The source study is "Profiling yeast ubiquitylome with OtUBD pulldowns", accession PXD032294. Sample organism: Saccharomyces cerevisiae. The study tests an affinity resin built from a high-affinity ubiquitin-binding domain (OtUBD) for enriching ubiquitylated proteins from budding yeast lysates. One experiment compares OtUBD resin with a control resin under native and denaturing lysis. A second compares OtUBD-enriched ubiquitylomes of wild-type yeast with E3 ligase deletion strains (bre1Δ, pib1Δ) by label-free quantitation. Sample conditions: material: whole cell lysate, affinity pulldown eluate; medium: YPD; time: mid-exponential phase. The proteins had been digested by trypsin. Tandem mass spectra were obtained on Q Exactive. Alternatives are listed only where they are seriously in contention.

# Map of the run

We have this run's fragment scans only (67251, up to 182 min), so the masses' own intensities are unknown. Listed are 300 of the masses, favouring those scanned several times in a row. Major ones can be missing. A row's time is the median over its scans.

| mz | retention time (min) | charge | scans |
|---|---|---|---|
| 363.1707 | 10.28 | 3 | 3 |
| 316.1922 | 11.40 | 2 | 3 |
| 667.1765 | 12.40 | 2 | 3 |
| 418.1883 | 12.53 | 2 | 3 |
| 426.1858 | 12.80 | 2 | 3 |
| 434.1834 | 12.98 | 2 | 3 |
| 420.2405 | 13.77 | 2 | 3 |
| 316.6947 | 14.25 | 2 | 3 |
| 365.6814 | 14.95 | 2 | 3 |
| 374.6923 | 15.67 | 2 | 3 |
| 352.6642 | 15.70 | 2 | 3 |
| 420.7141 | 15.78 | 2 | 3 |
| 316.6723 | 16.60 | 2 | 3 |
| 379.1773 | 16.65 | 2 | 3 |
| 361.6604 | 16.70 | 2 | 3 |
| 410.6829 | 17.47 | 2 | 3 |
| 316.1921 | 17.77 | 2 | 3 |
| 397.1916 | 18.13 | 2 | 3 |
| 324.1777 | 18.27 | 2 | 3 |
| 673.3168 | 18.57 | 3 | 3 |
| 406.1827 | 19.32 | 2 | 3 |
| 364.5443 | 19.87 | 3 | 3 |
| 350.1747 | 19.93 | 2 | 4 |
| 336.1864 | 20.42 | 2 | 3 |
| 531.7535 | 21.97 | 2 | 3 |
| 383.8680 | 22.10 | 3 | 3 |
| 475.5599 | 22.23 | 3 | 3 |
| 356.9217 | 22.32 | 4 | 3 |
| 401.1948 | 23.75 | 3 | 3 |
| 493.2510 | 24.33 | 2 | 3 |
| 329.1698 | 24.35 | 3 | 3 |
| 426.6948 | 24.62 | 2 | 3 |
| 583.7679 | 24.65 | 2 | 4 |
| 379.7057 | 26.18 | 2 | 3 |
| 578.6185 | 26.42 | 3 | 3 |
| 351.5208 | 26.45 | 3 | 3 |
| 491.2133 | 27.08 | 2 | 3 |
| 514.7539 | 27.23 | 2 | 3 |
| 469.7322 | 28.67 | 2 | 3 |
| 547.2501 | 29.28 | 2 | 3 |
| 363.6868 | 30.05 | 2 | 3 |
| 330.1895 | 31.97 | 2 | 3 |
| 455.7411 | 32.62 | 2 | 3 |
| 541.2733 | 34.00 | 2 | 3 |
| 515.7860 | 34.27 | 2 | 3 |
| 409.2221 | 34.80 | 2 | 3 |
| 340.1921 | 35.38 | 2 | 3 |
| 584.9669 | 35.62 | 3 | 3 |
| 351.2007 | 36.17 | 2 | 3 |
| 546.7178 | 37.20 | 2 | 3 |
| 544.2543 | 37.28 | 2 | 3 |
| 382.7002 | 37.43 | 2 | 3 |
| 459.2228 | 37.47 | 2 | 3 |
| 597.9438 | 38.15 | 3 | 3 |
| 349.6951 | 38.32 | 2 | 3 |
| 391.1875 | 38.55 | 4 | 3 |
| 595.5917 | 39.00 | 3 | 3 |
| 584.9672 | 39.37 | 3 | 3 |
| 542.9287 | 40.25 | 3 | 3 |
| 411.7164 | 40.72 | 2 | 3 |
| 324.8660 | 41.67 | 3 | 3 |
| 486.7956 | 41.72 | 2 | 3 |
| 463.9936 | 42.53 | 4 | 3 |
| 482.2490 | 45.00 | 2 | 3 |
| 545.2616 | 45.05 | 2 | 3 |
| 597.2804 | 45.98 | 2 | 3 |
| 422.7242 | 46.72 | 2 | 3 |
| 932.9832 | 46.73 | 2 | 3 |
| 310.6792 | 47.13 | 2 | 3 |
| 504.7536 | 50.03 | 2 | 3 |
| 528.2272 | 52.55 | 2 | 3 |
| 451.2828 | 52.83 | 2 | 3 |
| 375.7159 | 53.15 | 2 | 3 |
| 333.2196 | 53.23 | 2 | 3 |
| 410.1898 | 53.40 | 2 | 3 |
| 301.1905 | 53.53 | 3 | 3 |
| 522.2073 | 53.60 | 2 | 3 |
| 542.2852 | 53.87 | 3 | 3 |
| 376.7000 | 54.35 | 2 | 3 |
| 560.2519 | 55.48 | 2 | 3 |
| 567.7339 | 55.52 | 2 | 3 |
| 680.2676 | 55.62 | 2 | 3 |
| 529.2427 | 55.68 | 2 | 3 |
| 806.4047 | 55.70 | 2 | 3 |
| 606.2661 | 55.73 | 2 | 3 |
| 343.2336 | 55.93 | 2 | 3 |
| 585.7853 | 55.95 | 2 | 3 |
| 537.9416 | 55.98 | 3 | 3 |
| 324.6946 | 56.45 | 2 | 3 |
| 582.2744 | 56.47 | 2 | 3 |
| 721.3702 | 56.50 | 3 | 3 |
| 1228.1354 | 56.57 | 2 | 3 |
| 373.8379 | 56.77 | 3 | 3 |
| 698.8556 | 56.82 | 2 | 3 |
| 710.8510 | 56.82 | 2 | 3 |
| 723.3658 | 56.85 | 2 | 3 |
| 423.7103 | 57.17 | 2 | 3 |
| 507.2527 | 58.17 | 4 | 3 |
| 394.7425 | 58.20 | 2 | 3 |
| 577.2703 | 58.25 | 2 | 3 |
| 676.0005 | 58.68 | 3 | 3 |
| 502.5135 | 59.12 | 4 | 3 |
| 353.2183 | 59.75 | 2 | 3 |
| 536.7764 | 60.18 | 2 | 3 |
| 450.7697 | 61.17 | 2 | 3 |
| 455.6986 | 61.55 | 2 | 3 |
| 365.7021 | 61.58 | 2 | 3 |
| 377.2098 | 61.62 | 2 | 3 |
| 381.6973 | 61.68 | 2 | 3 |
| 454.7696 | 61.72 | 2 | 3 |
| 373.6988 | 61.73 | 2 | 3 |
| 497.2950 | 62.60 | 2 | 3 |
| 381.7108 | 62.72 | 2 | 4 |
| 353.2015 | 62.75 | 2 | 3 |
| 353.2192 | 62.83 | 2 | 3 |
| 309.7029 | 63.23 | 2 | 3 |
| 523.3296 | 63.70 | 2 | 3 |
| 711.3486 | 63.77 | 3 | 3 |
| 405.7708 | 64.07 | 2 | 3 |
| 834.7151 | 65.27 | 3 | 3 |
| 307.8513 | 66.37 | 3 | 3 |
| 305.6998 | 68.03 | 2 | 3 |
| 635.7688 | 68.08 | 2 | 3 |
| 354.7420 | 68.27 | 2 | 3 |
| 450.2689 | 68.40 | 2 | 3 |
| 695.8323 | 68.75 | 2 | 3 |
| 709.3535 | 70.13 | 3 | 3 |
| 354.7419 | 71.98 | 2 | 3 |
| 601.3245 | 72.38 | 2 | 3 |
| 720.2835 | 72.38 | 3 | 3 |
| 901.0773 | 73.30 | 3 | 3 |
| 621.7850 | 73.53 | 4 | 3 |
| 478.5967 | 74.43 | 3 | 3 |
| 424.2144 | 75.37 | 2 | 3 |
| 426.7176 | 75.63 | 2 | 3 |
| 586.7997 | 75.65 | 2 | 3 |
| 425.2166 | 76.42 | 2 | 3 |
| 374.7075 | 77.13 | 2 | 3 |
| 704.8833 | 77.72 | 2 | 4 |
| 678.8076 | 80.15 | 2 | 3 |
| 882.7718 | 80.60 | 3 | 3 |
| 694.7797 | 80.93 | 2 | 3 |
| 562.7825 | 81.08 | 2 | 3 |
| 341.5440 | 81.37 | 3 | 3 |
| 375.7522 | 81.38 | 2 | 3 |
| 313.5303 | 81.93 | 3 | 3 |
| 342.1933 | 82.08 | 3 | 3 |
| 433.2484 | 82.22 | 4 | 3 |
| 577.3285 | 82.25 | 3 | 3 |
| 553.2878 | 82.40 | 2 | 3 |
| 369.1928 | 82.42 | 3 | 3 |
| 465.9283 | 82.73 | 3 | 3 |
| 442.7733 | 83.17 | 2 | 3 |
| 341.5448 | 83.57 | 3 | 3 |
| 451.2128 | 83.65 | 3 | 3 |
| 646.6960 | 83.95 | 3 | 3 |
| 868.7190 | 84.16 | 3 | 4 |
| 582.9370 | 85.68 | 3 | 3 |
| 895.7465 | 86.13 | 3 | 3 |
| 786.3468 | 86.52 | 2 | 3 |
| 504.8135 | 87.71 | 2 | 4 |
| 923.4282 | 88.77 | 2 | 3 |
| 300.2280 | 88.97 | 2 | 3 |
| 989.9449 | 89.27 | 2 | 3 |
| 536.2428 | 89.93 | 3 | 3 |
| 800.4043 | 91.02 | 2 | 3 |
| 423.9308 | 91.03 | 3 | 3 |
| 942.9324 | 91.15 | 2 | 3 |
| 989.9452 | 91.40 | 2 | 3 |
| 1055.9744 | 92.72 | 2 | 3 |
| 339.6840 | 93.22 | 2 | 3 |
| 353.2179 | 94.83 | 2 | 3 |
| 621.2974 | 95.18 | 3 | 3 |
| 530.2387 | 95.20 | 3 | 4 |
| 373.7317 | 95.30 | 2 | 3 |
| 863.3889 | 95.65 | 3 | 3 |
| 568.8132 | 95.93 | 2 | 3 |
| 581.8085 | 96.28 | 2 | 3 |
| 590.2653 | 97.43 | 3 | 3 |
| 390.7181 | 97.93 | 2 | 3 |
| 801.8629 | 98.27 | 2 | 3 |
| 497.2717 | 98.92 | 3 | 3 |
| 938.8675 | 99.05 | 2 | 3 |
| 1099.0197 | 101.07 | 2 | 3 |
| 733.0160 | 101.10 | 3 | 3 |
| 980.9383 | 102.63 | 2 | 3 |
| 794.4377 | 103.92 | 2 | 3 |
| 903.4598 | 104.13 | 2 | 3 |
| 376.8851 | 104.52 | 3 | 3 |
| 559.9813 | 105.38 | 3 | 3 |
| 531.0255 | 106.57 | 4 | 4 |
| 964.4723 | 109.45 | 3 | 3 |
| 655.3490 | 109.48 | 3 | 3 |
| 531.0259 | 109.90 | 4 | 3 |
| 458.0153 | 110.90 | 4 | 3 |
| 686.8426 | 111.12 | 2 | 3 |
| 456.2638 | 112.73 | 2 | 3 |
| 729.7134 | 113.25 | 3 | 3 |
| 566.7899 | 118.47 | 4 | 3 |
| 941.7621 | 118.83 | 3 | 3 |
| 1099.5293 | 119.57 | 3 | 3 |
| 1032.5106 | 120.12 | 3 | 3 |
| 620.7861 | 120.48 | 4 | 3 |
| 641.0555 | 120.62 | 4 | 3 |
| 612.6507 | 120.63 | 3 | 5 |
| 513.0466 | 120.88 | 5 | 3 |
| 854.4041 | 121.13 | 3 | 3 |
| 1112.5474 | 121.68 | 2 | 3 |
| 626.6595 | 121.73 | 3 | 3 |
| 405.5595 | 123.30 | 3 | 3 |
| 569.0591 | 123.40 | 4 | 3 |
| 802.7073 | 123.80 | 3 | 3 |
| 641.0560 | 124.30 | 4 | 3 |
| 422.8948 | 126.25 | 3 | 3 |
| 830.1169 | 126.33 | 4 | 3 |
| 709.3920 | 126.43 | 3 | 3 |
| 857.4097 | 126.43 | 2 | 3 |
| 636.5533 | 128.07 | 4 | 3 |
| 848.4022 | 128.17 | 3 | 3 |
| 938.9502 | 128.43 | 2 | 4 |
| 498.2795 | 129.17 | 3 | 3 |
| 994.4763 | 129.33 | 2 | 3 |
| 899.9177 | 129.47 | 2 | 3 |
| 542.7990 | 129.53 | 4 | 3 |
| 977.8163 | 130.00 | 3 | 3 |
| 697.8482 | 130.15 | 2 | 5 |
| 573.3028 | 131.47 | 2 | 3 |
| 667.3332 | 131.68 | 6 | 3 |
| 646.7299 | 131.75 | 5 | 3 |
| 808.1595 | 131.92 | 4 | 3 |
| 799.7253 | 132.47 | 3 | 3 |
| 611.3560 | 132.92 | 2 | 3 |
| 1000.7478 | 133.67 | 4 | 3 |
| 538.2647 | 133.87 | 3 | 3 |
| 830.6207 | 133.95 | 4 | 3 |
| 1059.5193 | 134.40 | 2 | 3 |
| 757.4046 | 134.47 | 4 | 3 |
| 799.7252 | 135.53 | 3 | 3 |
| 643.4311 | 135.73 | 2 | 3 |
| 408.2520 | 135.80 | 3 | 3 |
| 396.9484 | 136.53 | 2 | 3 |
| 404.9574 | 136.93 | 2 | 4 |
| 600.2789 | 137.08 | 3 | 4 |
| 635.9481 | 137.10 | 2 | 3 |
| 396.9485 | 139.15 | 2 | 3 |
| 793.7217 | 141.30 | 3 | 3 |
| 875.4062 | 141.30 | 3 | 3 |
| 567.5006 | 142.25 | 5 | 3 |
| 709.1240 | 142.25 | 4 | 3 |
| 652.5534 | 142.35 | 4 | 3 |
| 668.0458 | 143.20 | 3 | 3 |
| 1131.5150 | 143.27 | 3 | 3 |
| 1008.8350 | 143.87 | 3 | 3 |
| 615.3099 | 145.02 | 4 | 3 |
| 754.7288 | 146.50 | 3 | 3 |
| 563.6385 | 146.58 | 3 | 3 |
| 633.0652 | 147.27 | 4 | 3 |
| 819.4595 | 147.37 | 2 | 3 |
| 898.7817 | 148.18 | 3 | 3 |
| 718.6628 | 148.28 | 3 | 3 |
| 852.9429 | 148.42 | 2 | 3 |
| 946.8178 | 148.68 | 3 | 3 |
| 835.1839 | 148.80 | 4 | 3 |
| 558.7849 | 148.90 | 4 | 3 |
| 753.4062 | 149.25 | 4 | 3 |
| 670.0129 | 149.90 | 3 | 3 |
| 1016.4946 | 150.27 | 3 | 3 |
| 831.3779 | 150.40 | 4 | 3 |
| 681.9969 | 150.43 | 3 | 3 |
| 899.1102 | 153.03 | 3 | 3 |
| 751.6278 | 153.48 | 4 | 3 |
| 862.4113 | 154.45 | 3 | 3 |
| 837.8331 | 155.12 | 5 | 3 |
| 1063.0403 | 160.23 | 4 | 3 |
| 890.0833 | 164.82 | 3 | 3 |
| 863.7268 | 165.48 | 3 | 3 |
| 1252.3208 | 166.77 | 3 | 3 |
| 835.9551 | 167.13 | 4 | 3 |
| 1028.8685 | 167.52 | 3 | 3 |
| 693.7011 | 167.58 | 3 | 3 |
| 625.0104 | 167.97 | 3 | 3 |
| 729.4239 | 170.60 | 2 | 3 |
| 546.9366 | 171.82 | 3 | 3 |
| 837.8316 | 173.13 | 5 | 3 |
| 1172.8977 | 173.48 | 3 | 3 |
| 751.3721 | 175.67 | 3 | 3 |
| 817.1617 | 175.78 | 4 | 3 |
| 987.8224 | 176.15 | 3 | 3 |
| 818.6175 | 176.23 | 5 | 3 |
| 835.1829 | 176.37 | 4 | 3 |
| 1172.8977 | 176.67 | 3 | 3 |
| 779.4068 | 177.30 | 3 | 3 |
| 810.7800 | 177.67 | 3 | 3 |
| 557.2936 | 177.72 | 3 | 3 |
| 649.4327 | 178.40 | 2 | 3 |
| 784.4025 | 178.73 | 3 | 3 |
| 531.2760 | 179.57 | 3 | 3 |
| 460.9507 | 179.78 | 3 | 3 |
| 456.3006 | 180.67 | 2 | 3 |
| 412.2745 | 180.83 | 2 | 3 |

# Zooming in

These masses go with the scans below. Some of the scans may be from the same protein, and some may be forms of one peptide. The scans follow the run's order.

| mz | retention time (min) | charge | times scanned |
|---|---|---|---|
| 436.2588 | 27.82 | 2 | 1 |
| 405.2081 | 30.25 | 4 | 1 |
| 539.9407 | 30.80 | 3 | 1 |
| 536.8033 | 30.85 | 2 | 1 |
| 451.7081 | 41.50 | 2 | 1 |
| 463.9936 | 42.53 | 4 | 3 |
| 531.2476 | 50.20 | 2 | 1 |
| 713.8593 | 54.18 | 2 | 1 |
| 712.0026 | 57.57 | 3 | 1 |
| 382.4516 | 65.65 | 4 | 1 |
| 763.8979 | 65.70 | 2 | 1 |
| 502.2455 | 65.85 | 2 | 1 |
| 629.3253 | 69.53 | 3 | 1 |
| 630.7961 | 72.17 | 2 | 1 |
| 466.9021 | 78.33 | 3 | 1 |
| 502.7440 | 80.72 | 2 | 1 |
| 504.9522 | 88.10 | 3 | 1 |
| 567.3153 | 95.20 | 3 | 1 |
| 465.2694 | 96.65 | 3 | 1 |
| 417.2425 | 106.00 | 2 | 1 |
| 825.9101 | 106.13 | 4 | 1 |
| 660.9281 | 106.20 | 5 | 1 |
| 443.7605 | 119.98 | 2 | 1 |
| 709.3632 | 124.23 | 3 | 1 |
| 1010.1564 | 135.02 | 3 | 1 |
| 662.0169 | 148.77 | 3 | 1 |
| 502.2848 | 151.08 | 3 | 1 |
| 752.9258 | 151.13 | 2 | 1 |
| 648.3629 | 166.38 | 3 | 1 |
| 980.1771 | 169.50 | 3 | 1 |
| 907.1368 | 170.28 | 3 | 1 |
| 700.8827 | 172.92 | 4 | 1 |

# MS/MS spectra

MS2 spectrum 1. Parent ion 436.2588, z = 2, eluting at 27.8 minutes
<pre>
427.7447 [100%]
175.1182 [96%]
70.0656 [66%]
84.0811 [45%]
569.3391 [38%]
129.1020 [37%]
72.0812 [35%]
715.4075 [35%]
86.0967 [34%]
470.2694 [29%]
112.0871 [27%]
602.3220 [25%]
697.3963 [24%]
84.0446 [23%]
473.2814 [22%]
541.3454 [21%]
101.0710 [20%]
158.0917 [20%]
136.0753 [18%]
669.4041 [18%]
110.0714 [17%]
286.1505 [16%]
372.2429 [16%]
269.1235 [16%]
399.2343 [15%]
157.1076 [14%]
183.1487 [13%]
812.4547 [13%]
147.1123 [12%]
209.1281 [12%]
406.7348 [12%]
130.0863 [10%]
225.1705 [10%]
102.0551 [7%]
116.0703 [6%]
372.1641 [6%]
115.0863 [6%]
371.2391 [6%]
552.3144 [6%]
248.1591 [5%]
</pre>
Fragment ions:
  72.0812 immonium V
  84.0446 immonium E-18
  86.0967 immonium L/I
  101.0710 immonium Q
  102.0551 immonium E
  112.0871 immonium R-17
  157.1076 y1-18
  158.0917 y1-17
  175.1182 y1
  286.1505 y2-17
  371.2391 a3
  399.2343 b3
  427.7447 parent-17^2
  470.2694 b4
  473.2814 y4
  541.3454 a5
  552.3144 b5-17
  569.3391 b5
  602.3220 y5
  669.4041 a6
  697.3963 b6
  715.4075 y6
Possible identities:
  RLEAVQR, 99%

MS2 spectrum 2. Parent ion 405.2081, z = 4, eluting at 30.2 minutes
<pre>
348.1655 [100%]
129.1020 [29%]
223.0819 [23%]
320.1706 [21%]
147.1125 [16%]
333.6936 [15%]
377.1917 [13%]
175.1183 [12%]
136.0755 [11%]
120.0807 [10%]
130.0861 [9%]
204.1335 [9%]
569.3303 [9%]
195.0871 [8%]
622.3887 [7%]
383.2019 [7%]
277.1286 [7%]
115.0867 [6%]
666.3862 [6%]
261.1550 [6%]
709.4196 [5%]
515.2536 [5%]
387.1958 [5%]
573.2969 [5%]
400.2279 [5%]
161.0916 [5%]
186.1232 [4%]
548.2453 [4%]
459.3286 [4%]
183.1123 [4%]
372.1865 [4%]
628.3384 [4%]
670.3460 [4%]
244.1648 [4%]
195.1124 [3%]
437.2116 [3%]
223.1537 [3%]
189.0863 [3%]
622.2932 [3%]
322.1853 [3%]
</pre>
Fragment ions:
  129.1020 y1-18
  130.0861 y1-17
  147.1125 y1
  186.1232 y2-18
  195.1124 y4^2
  204.1335 y2
  261.1550 y3
  372.1865 y4-17
  573.2969 y6
  670.3460 y7
Possible identities:
  NQSRPDHLPPSQGGK, 90%

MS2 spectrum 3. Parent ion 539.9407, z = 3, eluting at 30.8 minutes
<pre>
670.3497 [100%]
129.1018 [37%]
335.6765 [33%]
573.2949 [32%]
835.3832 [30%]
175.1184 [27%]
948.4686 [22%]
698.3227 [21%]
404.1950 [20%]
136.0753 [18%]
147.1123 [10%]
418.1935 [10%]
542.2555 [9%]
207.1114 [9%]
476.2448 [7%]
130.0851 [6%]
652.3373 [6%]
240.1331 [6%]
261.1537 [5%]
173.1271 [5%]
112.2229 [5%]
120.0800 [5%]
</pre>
Same neutral mass as scan 2, in a different charge state. The peaks in common include that scan's y1, y3, y6 and y7.
Fragment ions:
  129.1018 y1-18
  130.0851 y1-17
  147.1123 y1
  261.1537 y3
  335.6765 y7^2
  418.1935 b7^2
  476.2448 y5
  573.2949 y6
  652.3373 y7-18
  670.3497 y7
  698.3227 b6
  835.3832 b7
  948.4686 b8
Possible identities:
  NQSRPDHLPPSQGGK, 99%

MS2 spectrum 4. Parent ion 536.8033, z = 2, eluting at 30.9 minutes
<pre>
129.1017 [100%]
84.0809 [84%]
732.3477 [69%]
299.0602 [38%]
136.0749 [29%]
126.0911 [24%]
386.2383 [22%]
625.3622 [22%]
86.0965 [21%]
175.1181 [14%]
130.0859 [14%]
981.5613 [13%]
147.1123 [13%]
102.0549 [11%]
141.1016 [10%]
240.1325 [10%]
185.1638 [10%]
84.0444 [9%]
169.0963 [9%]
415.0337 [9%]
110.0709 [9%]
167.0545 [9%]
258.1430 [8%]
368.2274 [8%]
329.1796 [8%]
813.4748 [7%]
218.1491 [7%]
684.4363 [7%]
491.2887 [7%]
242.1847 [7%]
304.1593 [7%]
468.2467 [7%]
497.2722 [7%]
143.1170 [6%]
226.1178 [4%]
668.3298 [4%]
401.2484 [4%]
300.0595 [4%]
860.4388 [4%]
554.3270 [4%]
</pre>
Fragment ions:
  84.0444 immonium E-18
  84.0809 immonium K-17
  86.0965 immonium L/I
  102.0549 immonium E
  175.1181 y1
  185.1638 a2
  304.1593 y2
  732.3477 y6
  860.4388 y7
Possible identities:
  VLKPTTEER, 98%

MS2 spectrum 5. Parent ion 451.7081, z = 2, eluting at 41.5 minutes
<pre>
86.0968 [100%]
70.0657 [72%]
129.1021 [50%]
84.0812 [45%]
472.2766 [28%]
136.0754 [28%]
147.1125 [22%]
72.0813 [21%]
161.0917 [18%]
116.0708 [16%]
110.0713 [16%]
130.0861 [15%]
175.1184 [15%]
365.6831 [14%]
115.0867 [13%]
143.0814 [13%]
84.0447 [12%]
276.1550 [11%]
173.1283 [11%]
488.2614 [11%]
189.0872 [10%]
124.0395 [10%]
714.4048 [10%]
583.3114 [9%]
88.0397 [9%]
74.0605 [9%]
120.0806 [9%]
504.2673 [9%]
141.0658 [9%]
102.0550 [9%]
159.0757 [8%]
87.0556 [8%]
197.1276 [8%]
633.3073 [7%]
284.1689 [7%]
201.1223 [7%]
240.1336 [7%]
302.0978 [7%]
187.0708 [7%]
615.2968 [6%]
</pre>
Fragment ions:
  70.0657 immonium P
  84.0447 immonium E-18
  84.0812 immonium K-17
  86.0968 immonium L/I
  88.0397 a1
  102.0550 immonium E
  129.1021 y1-18
  130.0861 y1-17
  147.1125 y1
  276.1550 y2
  365.6831 y6^2
  504.2673 y4
  615.2968 y5-18
  633.3073 y5
Possible identities:
  DGPEDLEK, 99%

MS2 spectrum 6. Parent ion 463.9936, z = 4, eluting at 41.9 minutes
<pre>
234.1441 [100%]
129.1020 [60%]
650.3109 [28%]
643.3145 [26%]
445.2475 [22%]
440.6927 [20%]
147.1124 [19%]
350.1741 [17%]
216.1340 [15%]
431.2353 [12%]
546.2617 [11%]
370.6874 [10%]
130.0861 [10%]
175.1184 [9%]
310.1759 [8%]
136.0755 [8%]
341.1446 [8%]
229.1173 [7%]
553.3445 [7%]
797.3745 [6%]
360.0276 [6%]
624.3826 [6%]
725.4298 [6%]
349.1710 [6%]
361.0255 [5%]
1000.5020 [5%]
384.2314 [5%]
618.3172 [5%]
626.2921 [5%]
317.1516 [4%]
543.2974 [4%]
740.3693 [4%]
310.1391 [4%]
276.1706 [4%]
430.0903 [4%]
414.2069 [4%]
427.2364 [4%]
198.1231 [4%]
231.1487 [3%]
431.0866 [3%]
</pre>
Fragment ions: -
Possible identities: unknown

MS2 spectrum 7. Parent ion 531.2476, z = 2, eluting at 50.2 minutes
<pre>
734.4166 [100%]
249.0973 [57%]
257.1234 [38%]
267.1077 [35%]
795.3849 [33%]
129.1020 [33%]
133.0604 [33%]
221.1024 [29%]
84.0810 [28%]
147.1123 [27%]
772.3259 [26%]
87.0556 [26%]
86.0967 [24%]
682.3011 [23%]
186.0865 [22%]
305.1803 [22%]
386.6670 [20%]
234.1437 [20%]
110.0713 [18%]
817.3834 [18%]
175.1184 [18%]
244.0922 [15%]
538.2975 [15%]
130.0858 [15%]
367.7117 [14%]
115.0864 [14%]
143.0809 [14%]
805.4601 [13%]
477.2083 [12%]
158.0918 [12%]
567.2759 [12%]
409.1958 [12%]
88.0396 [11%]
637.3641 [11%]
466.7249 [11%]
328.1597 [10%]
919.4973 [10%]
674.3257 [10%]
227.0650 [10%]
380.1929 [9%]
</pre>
Fragment ions:
  84.0810 immonium K-17
  86.0967 immonium L/I
  88.0396 immonium D
  110.0713 immonium H
  129.1020 y1-18
  130.0858 y1-17
  147.1123 y1
  234.1437 y2
  249.0973 b2-18
  267.1077 b2
  305.1803 y3
  380.1929 b3
  466.7249 y8^2
  477.2083 b4-18
  567.2759 y5
  682.3011 y6
  795.3849 y7
Possible identities:
  EHLDFDASK, 99%
Probably mixed in: AANAPVYVTR, charge 2, m/z 531.29; its peaks: b2 143.0809, y1 175.1184, b3 257.1234, b4 328.1597, y4 538.2975, y5 637.3641, y6 734.4166, y8 919.4973

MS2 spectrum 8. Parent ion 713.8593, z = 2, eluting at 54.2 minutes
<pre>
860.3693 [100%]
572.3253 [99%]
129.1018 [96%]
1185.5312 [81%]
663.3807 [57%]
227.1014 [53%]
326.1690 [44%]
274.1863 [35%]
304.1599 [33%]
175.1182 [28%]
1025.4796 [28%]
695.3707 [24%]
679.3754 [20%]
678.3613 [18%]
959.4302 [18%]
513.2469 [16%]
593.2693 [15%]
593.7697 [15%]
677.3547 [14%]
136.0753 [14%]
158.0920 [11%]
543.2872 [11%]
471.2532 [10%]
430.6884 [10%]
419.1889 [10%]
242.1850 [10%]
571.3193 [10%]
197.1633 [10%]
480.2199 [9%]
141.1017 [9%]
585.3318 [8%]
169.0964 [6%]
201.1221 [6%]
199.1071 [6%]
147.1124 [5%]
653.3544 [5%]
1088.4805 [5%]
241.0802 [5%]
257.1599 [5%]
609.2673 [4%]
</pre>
Fragment ions:
  158.0920 y1-17
  175.1182 y1
  242.1850 b2
  304.1599 y2
  326.1690 PEV internal
  419.1889 y3
  430.6884 y7^2
  480.2199 y8^2
  593.2693 y10^2
  593.7697 y10^2+i
  860.3693 y7
  959.4302 y8
  1088.4805 y9
  1185.5312 y10
Possible identities:
  KIPEVPQTDDER, 99%

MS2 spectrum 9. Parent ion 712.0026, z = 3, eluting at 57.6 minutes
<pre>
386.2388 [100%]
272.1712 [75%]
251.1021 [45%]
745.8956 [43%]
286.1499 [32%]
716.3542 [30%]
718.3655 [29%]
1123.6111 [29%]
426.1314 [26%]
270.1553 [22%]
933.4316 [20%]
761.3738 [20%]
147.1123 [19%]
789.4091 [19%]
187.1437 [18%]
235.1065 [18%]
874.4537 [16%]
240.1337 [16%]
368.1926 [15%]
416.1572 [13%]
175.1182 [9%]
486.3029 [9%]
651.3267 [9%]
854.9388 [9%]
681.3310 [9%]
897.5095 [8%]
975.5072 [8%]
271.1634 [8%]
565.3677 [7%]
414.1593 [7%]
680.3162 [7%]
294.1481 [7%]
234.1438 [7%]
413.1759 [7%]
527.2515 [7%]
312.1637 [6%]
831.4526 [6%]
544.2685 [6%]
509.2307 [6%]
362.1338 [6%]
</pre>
Fragment ions: -
Possible identities: unknown

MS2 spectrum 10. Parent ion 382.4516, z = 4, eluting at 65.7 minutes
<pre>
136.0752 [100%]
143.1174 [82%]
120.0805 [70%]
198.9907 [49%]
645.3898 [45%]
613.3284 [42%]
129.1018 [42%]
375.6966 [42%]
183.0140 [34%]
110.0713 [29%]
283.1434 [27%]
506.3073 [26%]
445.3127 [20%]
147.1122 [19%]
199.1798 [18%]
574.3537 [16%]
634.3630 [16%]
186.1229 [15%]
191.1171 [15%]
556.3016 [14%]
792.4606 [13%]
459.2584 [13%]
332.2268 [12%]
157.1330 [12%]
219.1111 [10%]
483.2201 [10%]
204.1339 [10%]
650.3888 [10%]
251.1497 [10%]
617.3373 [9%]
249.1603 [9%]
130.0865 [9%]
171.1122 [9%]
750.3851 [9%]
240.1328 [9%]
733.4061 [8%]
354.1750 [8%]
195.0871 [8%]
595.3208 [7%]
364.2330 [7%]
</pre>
Fragment ions:
  120.0805 immonium F
  129.1018 y1-18
  130.0865 y1-17
  136.0752 immonium Y
  147.1122 y1
  240.1328 b2-18
  332.2268 y3
  354.1750 b3-18
  445.3127 y4
  483.2201 b4-18
  574.3537 y5
  645.3898 y6
  792.4606 y7
Possible identities:
  EKNEAYFAELGKK, 99%

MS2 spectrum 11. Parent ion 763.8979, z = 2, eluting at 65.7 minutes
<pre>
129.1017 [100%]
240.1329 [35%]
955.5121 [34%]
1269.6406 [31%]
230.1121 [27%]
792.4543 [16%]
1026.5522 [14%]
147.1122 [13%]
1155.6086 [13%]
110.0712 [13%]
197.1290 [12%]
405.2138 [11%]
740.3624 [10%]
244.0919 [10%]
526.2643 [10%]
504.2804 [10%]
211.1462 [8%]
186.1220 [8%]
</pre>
Fragment ions:
  129.1017 y1-18
  147.1122 y1
  186.1220 GK internal
  240.1329 b2-18
  244.0919 NE internal
  792.4543 y7
  955.5121 y8
  1026.5522 y9
  1155.6086 y10
  1269.6406 y11
Possible identities:
  EKNEAYFAELGKK, 99%

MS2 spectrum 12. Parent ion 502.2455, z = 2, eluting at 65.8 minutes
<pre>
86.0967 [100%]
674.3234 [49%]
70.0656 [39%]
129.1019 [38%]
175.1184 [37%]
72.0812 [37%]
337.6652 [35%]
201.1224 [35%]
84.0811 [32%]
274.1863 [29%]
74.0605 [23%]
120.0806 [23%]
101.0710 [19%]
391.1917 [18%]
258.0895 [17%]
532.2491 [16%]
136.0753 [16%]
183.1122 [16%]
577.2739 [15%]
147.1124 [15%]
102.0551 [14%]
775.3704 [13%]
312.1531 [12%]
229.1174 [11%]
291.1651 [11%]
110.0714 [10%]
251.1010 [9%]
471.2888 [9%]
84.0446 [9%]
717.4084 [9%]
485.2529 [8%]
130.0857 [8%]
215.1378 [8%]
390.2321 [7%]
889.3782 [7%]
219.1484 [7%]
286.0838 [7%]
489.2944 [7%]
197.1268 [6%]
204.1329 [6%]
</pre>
Fragment ions:
  70.0656 immonium P
  72.0812 immonium V
  74.0605 immonium T
  84.0446 immonium E-18
  102.0551 a1
  175.1184 y1
  201.1224 a2
  229.1174 b2
  312.1531 b3-18
  337.6652 y5^2
  391.1917 y3
  577.2739 y4
  674.3234 y5
  775.3704 y6
Possible identities:
  EVTPWSER, 99%

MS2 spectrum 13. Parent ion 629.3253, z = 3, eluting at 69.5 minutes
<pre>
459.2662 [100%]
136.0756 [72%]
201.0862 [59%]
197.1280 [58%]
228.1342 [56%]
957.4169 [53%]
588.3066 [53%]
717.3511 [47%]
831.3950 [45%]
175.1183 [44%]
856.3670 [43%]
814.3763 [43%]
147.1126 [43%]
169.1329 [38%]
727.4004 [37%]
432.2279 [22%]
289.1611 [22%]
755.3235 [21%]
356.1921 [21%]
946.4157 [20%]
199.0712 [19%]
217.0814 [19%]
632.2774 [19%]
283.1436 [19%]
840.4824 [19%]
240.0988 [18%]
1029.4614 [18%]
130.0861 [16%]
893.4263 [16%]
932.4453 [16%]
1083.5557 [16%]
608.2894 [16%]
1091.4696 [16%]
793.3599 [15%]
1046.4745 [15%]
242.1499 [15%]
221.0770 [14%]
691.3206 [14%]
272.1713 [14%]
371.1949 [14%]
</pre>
Fragment ions:
  175.1183 y1
  289.1611 y2
  459.2662 y4
  588.3066 y5
  717.3511 y6
  727.4004 b6
  814.3763 y7-17
  831.3950 y7
  840.4824 b7
  932.4453 y8
  1029.4614 y9-17
  1046.4745 y9
Possible identities:
  VKQEELLNTNEEGINR, 99%

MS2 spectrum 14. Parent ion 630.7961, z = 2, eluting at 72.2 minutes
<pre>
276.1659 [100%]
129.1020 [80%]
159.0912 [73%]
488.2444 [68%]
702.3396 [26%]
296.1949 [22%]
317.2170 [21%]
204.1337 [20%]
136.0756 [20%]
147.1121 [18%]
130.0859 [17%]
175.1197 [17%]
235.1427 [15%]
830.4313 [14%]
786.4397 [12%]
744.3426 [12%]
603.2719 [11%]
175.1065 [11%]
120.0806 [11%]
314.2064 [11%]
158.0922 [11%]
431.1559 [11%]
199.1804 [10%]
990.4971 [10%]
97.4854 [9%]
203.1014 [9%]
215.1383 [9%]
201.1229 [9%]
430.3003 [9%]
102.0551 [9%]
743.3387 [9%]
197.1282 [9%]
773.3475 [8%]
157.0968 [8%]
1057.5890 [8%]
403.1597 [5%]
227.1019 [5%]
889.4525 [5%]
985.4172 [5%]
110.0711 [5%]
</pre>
Fragment ions:
  102.0551 a1
  158.0922 y1-17
  159.0912 immonium W
  175.1197 y1
  276.1659 y2
  403.1597 a3
  431.1559 b3
  488.2444 y4
  603.2719 y5
  702.3396 y6
  773.3475 b6
  830.4313 y7
  985.4172 b8
Possible identities:
  [+42.0106]-SDWKVDPDTR, 99%

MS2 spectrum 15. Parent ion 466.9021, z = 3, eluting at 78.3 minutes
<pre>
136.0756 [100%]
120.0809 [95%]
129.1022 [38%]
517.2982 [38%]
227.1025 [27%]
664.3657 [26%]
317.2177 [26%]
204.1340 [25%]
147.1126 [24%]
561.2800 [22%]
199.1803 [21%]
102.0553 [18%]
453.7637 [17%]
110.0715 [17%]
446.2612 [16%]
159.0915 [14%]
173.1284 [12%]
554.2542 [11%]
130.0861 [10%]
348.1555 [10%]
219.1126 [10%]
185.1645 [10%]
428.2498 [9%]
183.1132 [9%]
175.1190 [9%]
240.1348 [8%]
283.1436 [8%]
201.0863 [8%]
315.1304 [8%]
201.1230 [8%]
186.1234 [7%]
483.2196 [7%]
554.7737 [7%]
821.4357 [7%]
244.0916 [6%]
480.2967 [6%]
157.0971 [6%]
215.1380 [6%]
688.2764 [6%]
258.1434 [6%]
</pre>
Against scan 10, the neutral mass is about 128.09 Da lighter. The peaks in common include that scan's y1. Shifted by that mass: scan 10's y3 to 204.1340 (y2 here), y4 to 317.2177 (y3 here), y5 to 446.2612 (y4 here), y6 to 517.2982 (y5 here), y7 to 664.3657 (y6 here).
Fragment ions:
  102.0553 a1
  120.0809 immonium F
  129.1022 y1-18
  130.0861 y1-17
  136.0756 immonium Y
  147.1126 y1
  186.1234 y2-18
  201.0863 EA internal
  204.1340 y2
  219.1126 FA internal
  240.1348 b2-18
  244.0916 NE internal
  258.1434 b2
  315.1304 NEA internal
  317.2177 y3
  348.1555 FAE internal
  428.2498 y4-18
  446.2612 y4
  483.2196 b4-18
  517.2982 y5
  554.2542 b5-18
  664.3657 y6
Possible identities:
  EKNEAYFAELGK, 99%

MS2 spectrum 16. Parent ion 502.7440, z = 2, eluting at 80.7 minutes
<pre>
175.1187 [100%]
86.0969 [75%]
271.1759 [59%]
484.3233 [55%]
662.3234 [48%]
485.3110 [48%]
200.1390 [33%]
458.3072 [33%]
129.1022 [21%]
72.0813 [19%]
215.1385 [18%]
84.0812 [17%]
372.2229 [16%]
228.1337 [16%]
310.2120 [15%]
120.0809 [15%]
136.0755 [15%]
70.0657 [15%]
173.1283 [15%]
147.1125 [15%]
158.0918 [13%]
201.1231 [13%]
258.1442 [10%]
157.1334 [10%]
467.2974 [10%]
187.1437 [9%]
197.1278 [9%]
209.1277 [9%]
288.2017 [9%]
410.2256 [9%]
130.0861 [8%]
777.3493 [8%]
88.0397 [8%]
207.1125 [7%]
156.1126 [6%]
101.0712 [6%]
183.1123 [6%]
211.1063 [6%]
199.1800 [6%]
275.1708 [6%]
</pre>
Fragment ions:
  70.0657 immonium P
  86.0969 immonium L/I
  88.0397 immonium D
  120.0809 immonium F
  158.0918 y1-17
  175.1187 y1
  200.1390 a2
  211.1063 b2-17
  228.1337 b2
  662.3234 y5
  777.3493 y6
Possible identities:
  NLDPFNER, 90%

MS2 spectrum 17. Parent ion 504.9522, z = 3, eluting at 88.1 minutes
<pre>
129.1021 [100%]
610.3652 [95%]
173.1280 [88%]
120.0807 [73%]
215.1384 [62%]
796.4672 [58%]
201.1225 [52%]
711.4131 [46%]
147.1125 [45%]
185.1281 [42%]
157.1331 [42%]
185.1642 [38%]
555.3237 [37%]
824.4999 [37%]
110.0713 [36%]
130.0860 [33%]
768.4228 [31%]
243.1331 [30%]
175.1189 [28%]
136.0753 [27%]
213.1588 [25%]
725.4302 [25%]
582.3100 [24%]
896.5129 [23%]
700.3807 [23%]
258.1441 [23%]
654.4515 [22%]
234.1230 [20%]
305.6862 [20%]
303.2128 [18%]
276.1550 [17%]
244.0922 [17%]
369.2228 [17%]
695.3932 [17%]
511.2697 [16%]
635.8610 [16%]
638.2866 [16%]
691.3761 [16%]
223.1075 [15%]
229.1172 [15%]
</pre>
Fragment ions:
  110.0713 immonium H
  120.0807 immonium F
  129.1021 y1-18
  130.0860 y1-17
  147.1125 y1
  215.1384 a2
  243.1331 b2
  258.1441 y2-18
  276.1550 y2
  635.8610 y10^2
  691.3761 y11-18^2
  700.3807 y11^2
  768.4228 y6
  896.5129 y7
Possible identities:
  IENFIKHEILEK, 99%

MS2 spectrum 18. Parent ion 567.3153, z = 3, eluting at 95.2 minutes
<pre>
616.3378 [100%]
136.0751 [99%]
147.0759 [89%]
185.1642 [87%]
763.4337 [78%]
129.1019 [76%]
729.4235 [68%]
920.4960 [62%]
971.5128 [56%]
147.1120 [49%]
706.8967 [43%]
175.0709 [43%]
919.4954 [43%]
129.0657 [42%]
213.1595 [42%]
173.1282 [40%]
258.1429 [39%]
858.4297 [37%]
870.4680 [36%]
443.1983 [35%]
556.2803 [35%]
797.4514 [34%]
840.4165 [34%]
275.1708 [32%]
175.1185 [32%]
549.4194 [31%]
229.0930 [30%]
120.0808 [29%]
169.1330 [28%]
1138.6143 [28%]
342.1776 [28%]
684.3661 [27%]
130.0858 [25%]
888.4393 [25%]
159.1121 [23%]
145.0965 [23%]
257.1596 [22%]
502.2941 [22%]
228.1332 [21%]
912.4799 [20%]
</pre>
Fragment ions:
  129.1019 y1-18
  130.0858 y1-17
  147.0759 a2
  147.1120 y1
  175.0709 b2
  228.1332 IN internal
  229.0930 NN internal
  257.1596 y2-18
  258.1429 y2-17
  275.1708 y2
  342.1776 INN internal
  502.2941 y4
  616.3378 y5
  706.8967 y12^2
  729.4235 y6
  763.4337 y13^2
  840.4165 b8-18
  858.4297 b8
  971.5128 b9
Possible identities:
  SSLERPTSLINNLQK, 99%

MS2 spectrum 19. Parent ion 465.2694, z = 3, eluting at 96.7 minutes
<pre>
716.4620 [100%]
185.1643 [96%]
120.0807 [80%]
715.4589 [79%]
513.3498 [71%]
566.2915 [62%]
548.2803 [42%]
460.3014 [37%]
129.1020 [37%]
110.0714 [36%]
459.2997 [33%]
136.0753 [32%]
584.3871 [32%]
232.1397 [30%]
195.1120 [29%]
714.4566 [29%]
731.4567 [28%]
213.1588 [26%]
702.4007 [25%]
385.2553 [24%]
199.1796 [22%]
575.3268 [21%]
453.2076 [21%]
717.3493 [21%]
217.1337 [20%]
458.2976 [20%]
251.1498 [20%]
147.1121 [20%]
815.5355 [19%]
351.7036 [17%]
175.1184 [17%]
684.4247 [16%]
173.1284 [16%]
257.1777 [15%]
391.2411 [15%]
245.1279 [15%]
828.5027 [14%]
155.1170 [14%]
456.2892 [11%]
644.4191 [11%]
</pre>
Fragment ions:
  110.0714 immonium H
  120.0807 immonium F
  129.1020 y1-18
  147.1121 y1
  251.1498 b2
  257.1777 y4^2
  453.2076 b4
  513.3498 y4
  548.2803 b5-18
  566.2915 b5
  584.3871 y5
  731.4567 y6
  828.5027 y7
Possible identities:
  HLDSLPFAPLRK, 99%

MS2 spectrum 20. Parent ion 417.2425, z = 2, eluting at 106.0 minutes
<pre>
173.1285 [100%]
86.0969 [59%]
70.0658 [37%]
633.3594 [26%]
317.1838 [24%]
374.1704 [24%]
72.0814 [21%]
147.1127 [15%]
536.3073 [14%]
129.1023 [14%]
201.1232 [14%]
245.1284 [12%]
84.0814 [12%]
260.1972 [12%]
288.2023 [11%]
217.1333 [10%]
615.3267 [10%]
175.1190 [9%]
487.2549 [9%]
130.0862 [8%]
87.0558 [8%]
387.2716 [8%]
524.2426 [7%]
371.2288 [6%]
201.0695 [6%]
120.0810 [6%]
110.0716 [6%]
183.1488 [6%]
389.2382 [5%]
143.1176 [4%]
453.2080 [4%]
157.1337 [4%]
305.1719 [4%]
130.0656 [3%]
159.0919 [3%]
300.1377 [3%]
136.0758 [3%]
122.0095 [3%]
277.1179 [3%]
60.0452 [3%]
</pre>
Fragment ions:
  60.0452 a1
  70.0658 immonium P
  84.0814 immonium K-17
  86.0969 immonium L/I
  120.0810 immonium F
  129.1023 y1-18
  130.0862 y1-17
  147.1127 y1
  173.1285 a2
  201.1232 b2
  217.1333 PF-28 internal
  245.1284 PF internal
  260.1972 y2
  277.1179 FE internal
  317.1838 y5^2
  371.2288 y3-18
  374.1704 PFE internal
  389.2382 y3
  487.2549 LPFE internal
  536.3073 y4
  633.3594 y5
Possible identities:
  SLPFELK, 99%

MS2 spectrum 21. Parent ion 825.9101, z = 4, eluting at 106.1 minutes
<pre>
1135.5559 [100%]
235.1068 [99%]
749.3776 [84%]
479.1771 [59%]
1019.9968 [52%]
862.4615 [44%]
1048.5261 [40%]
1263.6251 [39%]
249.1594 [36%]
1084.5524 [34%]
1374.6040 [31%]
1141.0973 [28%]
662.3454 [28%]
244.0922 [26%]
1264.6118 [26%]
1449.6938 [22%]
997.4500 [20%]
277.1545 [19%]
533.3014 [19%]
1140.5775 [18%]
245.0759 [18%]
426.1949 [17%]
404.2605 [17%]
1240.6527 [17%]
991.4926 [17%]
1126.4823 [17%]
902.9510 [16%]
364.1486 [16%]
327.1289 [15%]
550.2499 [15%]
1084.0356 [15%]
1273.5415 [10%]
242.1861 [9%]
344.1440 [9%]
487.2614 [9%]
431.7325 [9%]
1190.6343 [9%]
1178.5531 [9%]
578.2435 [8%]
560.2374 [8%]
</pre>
Fragment ions:
  235.1068 b2
  242.1861 IK internal
  244.0922 NE internal
  245.0759 ED internal
  344.1440 EDV internal
  364.1486 b3
  404.2605 y3
  431.7325 y7^2
  479.1771 b4
  533.3014 y4
  550.2499 a5
  560.2374 b5-18
  578.2435 b5
  662.3454 y5
  749.3776 y6
  862.4615 y7
  902.9510 y15^2
  991.4926 y8
  1019.9968 y17^2
  1048.5261 y9
  1084.0356 y18^2
  1135.5559 y10
  1140.5775 y19^2
  1240.6527 y21^2
  1263.6251 y11
  1449.6938 y12
Possible identities:
  SFEDVNETVIKPHVQQWQSGELSEETKR, 99%

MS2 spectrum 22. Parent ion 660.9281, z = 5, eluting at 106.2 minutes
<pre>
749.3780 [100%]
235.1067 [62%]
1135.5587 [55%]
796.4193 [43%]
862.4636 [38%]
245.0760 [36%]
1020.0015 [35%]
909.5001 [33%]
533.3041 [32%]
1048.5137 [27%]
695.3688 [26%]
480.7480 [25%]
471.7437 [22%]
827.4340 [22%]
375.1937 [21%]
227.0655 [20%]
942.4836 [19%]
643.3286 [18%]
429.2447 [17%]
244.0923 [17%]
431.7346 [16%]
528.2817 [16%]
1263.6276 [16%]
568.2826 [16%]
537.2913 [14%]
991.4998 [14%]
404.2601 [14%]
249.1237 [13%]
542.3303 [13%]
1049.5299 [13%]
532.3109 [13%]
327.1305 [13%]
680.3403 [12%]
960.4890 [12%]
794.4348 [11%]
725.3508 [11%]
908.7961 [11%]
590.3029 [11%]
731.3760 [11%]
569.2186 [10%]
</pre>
Same neutral mass as scan 21, in a different charge state and at about the same time. Shared peaks include that scan's y6, y7, y7^2, y8, y9, y10, y11 and y17^2.
Fragment ions:
  227.0655 ED-18 internal
  235.1067 b2
  244.0923 NE internal
  245.0760 ED internal
  375.1937 y6^2
  404.2601 y3
  431.7346 y7^2
  533.3041 y4
  568.2826 y10^2
  590.3029 PHVQQ internal
  680.3403 b12^2
  725.3508 y12^2
  731.3760 y6-18
  749.3780 y6
  827.4340 y21^3
  862.4636 y7
  991.4998 y8
  1020.0015 y17^2
  1048.5137 y9
  1135.5587 y10
  1263.6276 y11
Possible identities:
  SFEDVNETVIKPHVQQWQSGELSEETKR, 90%
Probably mixed in: IQHHITETILTYASLNK, charge 3, m/z 661.36; its peaks: y5 532.3109, y6 695.3688, y7 796.4193, y8 909.5001, b8 960.4890

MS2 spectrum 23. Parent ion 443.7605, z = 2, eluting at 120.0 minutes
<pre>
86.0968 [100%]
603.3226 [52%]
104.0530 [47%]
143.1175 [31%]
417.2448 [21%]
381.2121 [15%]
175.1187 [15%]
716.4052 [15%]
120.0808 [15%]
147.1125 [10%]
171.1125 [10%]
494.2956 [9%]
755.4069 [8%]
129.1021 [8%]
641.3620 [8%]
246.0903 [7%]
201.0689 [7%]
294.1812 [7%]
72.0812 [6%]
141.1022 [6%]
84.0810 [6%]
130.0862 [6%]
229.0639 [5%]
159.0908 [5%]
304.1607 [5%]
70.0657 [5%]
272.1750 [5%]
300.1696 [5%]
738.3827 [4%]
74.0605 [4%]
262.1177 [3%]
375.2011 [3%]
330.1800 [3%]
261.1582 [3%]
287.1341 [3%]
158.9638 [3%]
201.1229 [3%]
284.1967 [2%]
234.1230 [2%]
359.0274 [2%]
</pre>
Fragment ions:
  86.0968 immonium L/I
  143.1175 a2
  159.0908 immonium W
  171.1125 b2
  175.1187 y1
  272.1750 IW-28 internal
  284.1967 b3
  287.1341 y2-17
  300.1696 IW internal
  304.1607 y2
  417.2448 y3
  603.3226 y4
  716.4052 y5
Possible identities:
  GLIWLER, 99%
Probably mixed in: MNFLSFK, charge 2, m/z 443.73; its peaks: y1 147.1125, b2 246.0903, y2 294.1812, y3 381.2121, y4 494.2956, y5 641.3620, y6 755.4069

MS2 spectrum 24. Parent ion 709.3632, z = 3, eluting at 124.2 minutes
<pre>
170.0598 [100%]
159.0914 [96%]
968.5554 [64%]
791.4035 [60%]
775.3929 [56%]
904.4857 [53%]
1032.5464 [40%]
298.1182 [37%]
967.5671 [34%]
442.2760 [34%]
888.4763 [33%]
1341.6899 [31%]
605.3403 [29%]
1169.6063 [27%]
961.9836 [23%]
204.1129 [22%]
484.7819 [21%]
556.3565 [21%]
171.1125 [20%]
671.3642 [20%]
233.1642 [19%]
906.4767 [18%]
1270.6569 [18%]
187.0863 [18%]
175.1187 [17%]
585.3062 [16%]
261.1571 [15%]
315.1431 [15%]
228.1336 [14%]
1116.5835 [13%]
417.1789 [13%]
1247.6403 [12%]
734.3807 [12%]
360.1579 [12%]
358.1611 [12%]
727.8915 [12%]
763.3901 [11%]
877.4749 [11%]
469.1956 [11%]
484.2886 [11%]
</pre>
Fragment ions:
  159.0914 immonium W
  171.1125 LG internal
  175.1187 y1
  298.1182 b2-17
  315.1431 b2
  358.1611 EDL internal
  442.2760 y4
  585.3062 y10^2
  605.3403 y5
  727.8915 y13^2
  734.3807 y6
  791.4035 y7
  904.4857 y8
  961.9836 y17-17^2
  1032.5464 y9
  1169.6063 y10
  1270.6569 y11
  1341.6899 y12
Possible identities:
  WQEDLIATHQLGEYPLGR, 99%

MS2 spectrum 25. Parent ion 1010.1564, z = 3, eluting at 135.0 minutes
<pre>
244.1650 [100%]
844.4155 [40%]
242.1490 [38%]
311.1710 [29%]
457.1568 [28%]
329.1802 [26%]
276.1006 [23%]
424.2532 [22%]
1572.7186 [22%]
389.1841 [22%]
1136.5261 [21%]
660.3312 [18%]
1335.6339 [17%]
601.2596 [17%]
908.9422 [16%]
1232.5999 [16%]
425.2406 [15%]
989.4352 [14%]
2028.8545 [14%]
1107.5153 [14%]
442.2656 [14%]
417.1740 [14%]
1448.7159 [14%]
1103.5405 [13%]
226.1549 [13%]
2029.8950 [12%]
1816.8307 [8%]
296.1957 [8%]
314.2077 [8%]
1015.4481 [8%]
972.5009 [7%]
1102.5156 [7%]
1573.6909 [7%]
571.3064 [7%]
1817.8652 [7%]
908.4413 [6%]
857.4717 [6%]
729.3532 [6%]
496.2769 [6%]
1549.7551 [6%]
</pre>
Fragment ions:
  226.1549 y2-18
  242.1490 b2
  244.1650 y2
  296.1957 SLL-18 internal
  311.1710 b3-18
  314.2077 SLL internal
  329.1802 b3
  389.1841 EMK internal
  417.1740 PGFD internal
  424.2532 b4-18
  425.2406 b4-17
  442.2656 b4
  457.1568 PEDD internal
  601.2596 PSPGFD internal
  660.3312 y6
  729.3532 y7-18
  844.4155 y8
  908.4413 y16^2
  908.9422 y16^2+i
  972.5009 y9
  1103.5405 y10
  1136.5261 y20^2
  1232.5999 y11
Possible identities:
  LQSLLEAPEDDPNQMIEMKPSPGFDPK selected as M+2, 90%

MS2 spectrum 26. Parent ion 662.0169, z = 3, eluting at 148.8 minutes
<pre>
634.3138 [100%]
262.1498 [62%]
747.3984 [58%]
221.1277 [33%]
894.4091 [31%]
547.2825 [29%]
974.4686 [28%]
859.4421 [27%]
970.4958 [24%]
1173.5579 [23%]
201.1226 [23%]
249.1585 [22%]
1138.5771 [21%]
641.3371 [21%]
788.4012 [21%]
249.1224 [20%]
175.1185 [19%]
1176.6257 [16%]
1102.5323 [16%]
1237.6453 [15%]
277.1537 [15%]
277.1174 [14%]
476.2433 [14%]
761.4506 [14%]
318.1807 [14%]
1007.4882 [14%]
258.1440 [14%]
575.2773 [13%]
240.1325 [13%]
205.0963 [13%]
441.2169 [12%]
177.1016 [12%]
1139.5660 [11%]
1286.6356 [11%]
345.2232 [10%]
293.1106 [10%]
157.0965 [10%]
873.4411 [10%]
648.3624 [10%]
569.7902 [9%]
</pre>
Fragment ions:
  175.1185 y1
  201.1226 LS internal
  249.1585 IY-28 internal
  262.1498 y2
  277.1537 IY internal
  476.2433 y4
  547.2825 y5
  569.7902 b9^2
  634.3138 y6
  648.3624 b5
  747.3984 y7
  761.4506 b6
  1138.5771 b9
  1237.6453 b10
Possible identities:
  KKDIYLFDDVLSAVDSR, 99%
Probably mixed in: GVTFEYLAQDAFSLHER, charge 3, m/z 661.66; its peaks: b2 157.0965, b3 258.1440, y3 441.2169, y5 641.3371, y6 788.4012, y7 859.4421, y8 974.4686, y10 1173.5579

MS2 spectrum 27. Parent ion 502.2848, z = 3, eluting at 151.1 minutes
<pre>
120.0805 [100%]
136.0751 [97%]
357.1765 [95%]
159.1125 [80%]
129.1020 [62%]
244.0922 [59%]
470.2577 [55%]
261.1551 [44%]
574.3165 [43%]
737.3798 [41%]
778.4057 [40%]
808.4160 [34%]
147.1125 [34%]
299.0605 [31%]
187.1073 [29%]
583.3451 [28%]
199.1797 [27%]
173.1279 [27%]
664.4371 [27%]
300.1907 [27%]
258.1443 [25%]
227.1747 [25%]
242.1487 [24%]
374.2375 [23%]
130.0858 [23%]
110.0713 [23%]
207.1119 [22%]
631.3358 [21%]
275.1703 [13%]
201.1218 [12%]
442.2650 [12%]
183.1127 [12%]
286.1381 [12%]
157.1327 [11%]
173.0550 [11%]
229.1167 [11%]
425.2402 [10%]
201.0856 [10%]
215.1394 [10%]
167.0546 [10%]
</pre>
Fragment ions:
  120.0805 immonium F
  129.1020 y1-18
  130.0858 y1-17
  147.1125 y1
  159.1125 a2
  187.1073 b2
  258.1443 y2-17
  275.1703 y2
  300.1907 b3
  631.3358 y5
  778.4057 y6
Possible identities:
  SVILNSLFNEIQK, 95%
Probably mixed in: IDGALILAYAELNK, charge 3, m/z 501.95; its peaks: b2 229.1167, y2 261.1551, b3 286.1381, b4 357.1765, y3 374.2375, b5 470.2577, y5 574.3165, b6 583.3451, y6 737.3798, y7 808.4160

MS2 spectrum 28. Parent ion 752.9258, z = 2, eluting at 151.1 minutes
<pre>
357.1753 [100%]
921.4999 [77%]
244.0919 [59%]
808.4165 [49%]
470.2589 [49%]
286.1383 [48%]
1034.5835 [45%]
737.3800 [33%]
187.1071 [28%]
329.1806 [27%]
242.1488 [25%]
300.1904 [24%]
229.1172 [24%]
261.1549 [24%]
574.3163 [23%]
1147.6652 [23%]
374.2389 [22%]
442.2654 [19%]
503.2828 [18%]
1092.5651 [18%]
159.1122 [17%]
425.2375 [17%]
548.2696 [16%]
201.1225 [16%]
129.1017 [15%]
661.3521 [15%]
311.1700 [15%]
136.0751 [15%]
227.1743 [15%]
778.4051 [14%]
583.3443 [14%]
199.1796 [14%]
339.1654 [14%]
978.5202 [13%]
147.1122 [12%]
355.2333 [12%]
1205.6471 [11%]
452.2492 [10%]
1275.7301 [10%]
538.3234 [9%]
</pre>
Fragment ions:
  129.1017 y1-18
  136.0751 immonium Y
  147.1122 y1
  199.1796 LI-28 internal
  201.1225 a2
  227.1743 LI internal
  229.1172 b2
  242.1488 GAL internal
  244.0919 DGA internal
  261.1549 y2
  286.1383 b3
  329.1806 a4
  339.1654 b4-18
  355.2333 GALI internal
  357.1753 b4
  374.2389 y3
  442.2654 a5
  452.2492 b5-18
  470.2589 b5
  503.2828 y4
  574.3163 y5
  583.3443 b6
  737.3800 y6
  808.4165 y7
  921.4999 y8
  1034.5835 y9
  1147.6652 y10
  1275.7301 y12
Possible identities:
  IDGALILAYAELNK selected as M+1, 90%

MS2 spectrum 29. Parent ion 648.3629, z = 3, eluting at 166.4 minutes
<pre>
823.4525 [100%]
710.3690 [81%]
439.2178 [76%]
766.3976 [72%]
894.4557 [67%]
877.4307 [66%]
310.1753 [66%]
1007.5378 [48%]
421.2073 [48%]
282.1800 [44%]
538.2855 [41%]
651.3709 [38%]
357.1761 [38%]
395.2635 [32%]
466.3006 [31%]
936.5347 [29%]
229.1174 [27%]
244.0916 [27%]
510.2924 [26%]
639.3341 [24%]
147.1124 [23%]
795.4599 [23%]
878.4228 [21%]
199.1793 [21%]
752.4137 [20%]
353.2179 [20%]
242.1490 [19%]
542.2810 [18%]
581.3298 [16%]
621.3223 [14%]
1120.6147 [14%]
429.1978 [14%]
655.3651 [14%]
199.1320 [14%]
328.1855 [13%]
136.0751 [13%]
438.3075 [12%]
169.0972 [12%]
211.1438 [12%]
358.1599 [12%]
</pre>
Fragment ions:
  136.0751 immonium Y
  147.1124 y1
  169.0972 b2
  211.1438 PL internal
  229.1174 ID internal
  242.1490 LQ internal
  244.0916 QD internal
  282.1800 b3
  310.1753 y2
  328.1855 DLV internal
  353.2179 b4
  357.1761 LQD internal
  358.1599 IDE internal
  395.2635 PLAI internal
  421.2073 y3-18
  429.1978 AIDE internal
  438.3075 a5
  439.2178 y3
  466.3006 b5
  510.2924 PLAID internal
  538.2855 y4
  581.3298 b6
  639.3341 PLAIDE internal
  651.3709 y5
  710.3690 b7
  766.3976 y6
  795.4599 a8
  823.4525 b8
  877.4307 y7-17
  894.4557 y7
  936.5347 b9
  1007.5378 y8
  1120.6147 y9
Possible identities:
  APLAIDEILLQDLVEYK, 99%

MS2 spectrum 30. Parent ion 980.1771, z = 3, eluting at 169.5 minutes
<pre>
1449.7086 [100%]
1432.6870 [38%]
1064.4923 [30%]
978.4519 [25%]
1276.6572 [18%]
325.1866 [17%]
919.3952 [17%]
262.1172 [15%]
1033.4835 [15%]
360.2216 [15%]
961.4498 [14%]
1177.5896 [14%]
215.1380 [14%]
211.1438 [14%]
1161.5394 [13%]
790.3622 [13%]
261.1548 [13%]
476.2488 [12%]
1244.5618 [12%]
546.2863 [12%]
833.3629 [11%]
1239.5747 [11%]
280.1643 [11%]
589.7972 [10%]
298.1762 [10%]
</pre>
Fragment ions:
  211.1438 IP internal
  261.1548 y2
  262.1172 FN internal
  280.1643 IPS-18 internal
  298.1762 IPS internal
  325.1866 PLN internal
  978.4519 y8
  1239.5747 y10
  1276.6572 b11
  1432.6870 y12-17
  1449.7086 y12
Possible identities:
  VIPSIVQDYFNLVPLNFNNNDFLNK selected as M+1, 60%

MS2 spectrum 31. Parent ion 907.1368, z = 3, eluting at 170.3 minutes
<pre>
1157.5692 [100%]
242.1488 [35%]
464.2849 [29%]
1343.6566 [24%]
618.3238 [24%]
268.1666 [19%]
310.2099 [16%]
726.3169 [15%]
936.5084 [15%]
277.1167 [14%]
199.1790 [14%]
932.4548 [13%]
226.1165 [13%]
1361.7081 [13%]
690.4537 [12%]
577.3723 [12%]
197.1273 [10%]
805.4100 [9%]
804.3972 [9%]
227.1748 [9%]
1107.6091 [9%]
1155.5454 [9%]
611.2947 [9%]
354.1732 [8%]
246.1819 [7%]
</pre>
Fragment ions:
  197.1273 PV internal
  199.1790 II-28 internal
  226.1165 QP internal
  227.1748 II internal
  242.1488 b2
  246.1819 y2
  268.1666 PGL internal
  310.2099 LPV internal
  354.1732 PQQ internal
  464.2849 PGLPV internal
  577.3723 PGLPVI internal
  611.2947 PQQWA internal
  618.3238 y5
  726.3169 PQQWAD internal
  804.3972 y6
  932.4548 y7
  1157.5692 y9
  1343.6566 y10
Possible identities:
  LQPGLPVIISDGWWPQQWADWVK, 90%

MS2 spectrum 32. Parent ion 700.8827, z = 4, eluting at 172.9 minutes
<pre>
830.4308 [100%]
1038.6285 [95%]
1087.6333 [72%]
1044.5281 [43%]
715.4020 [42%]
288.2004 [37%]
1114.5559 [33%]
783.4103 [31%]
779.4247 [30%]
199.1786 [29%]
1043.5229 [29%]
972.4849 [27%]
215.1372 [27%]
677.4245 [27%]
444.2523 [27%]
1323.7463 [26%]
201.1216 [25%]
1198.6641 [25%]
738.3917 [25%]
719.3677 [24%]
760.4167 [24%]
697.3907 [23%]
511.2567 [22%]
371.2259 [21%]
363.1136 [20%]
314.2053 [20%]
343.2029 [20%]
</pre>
Fragment ions: -
Possible identities: not identified

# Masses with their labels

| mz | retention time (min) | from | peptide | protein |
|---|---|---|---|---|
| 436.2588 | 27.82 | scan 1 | RLEAVQR | YOR1 |
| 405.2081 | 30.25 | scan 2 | NQSRPDHLPPSQGGK | GCS1 |
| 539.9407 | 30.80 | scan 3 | NQSRPDHLPPSQGGK | GCS1 |
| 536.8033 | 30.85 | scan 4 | VLKPTTEER | RSC58 |
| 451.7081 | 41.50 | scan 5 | DGPEDLEK | YOR1 |
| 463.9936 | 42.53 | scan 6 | unlabelled | - |
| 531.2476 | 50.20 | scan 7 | EHLDFDASK | GCS1 |
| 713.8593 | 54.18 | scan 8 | KIPEVPQTDDER | YOR1 |
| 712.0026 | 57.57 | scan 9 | unlabelled | - |
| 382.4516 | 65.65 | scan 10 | EKNEAYFAELGKK | GCS1 |
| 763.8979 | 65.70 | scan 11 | EKNEAYFAELGKK | GCS1 |
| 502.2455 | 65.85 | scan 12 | EVTPWSER | YPL245W |
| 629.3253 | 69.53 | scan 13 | VKQEELLNTNEEGINR | RSC58 |
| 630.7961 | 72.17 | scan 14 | [+42.0106]-SDWKVDPDTR | GCS1 |
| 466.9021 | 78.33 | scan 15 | EKNEAYFAELGK | GCS1 |
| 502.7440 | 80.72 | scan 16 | NLDPFNER | YOR1 |
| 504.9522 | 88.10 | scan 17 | IENFIKHEILEK | PHO8 |
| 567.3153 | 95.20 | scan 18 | SSLERPTSLINNLQK | YPL245W |
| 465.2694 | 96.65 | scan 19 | HLDSLPFAPLRK | YBR056W |
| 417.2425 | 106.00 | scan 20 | SLPFELK | SDA1 |
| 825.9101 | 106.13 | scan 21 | SFEDVNETVIKPHVQQWQSGELSEETKR | GCS1 |
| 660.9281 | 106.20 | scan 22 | SFEDVNETVIKPHVQQWQSGELSEETKR | GCS1 |
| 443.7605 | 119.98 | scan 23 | GLIWLER | RSC58 |
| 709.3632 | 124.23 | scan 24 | WQEDLIATHQLGEYPLGR | PHO8 |
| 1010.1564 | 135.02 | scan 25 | LQSLLEAPEDDPNQMIEMKPSPGFDPK selected as M+2 | YOR1 |
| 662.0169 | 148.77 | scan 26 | KKDIYLFDDVLSAVDSR | YOR1 |
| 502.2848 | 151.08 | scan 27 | SVILNSLFNEIQK | YPL245W |
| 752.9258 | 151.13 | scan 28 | IDGALILAYAELNK selected as M+1 | CHC1 |
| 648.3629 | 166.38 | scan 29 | APLAIDEILLQDLVEYK | SDA1 |
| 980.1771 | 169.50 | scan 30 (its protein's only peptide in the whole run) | VIPSIVQDYFNLVPLNFNNNDFLNK selected as M+1 (uncertain) | PAN3, if the peptide is right (rests on one peptide) |
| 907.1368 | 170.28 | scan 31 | LQPGLPVIISDGWWPQQWADWVK | YBR056W |
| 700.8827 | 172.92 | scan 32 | unlabelled | - |

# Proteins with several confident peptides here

- Scans 1, 5, 8, 16, 25 and 26: 6 peptides of Oligomycin resistance ATP-dependent permease YOR1 (YOR1, P53049). These scans cover residues 94-105, 501-527, 591-598, 727-743, 1061-1067 and 1307-1314 of its 1477 residues.
- Scans 2, 3, 7, 10, 11, 14, 15, 21 and 22: 6 peptides of ADP-ribosylation factor GTPase-activating protein GCS1 (GCS1, P35197). These scans cover residues 2-11, 131-139, 183-210 and 260-287 of its 352 residues.
- Scans 4, 13 and 23: 3 peptides of Chromatin structure-remodeling complex protein RSC58 (RSC58, Q07979). These scans cover residues 307-313, 327-342 and 438-446 of its 502 residues.
- Scans 12, 18 and 27: 3 peptides of Uncharacterized protein YPL245W (YPL245W, Q12179). These scans cover residues 83-95, 138-152 and 345-352 of its 454 residues.
- Scans 17 and 24: 2 peptides of Repressible alkaline phosphatase (PHO8, P11491). These scans cover residues 188-205 and 427-438 of its 566 residues.
- Scans 19 and 31: 2 peptides of Uncharacterized glycosyl hydrolase YBR056W (YBR056W, P38081). These scans cover residues 137-148 and 260-282 of its 501 residues.
- Scans 20 and 29: 2 peptides of Protein SDA1 (SDA1, P53313). These scans cover residues 122-128 and 455-471 of its 767 residues.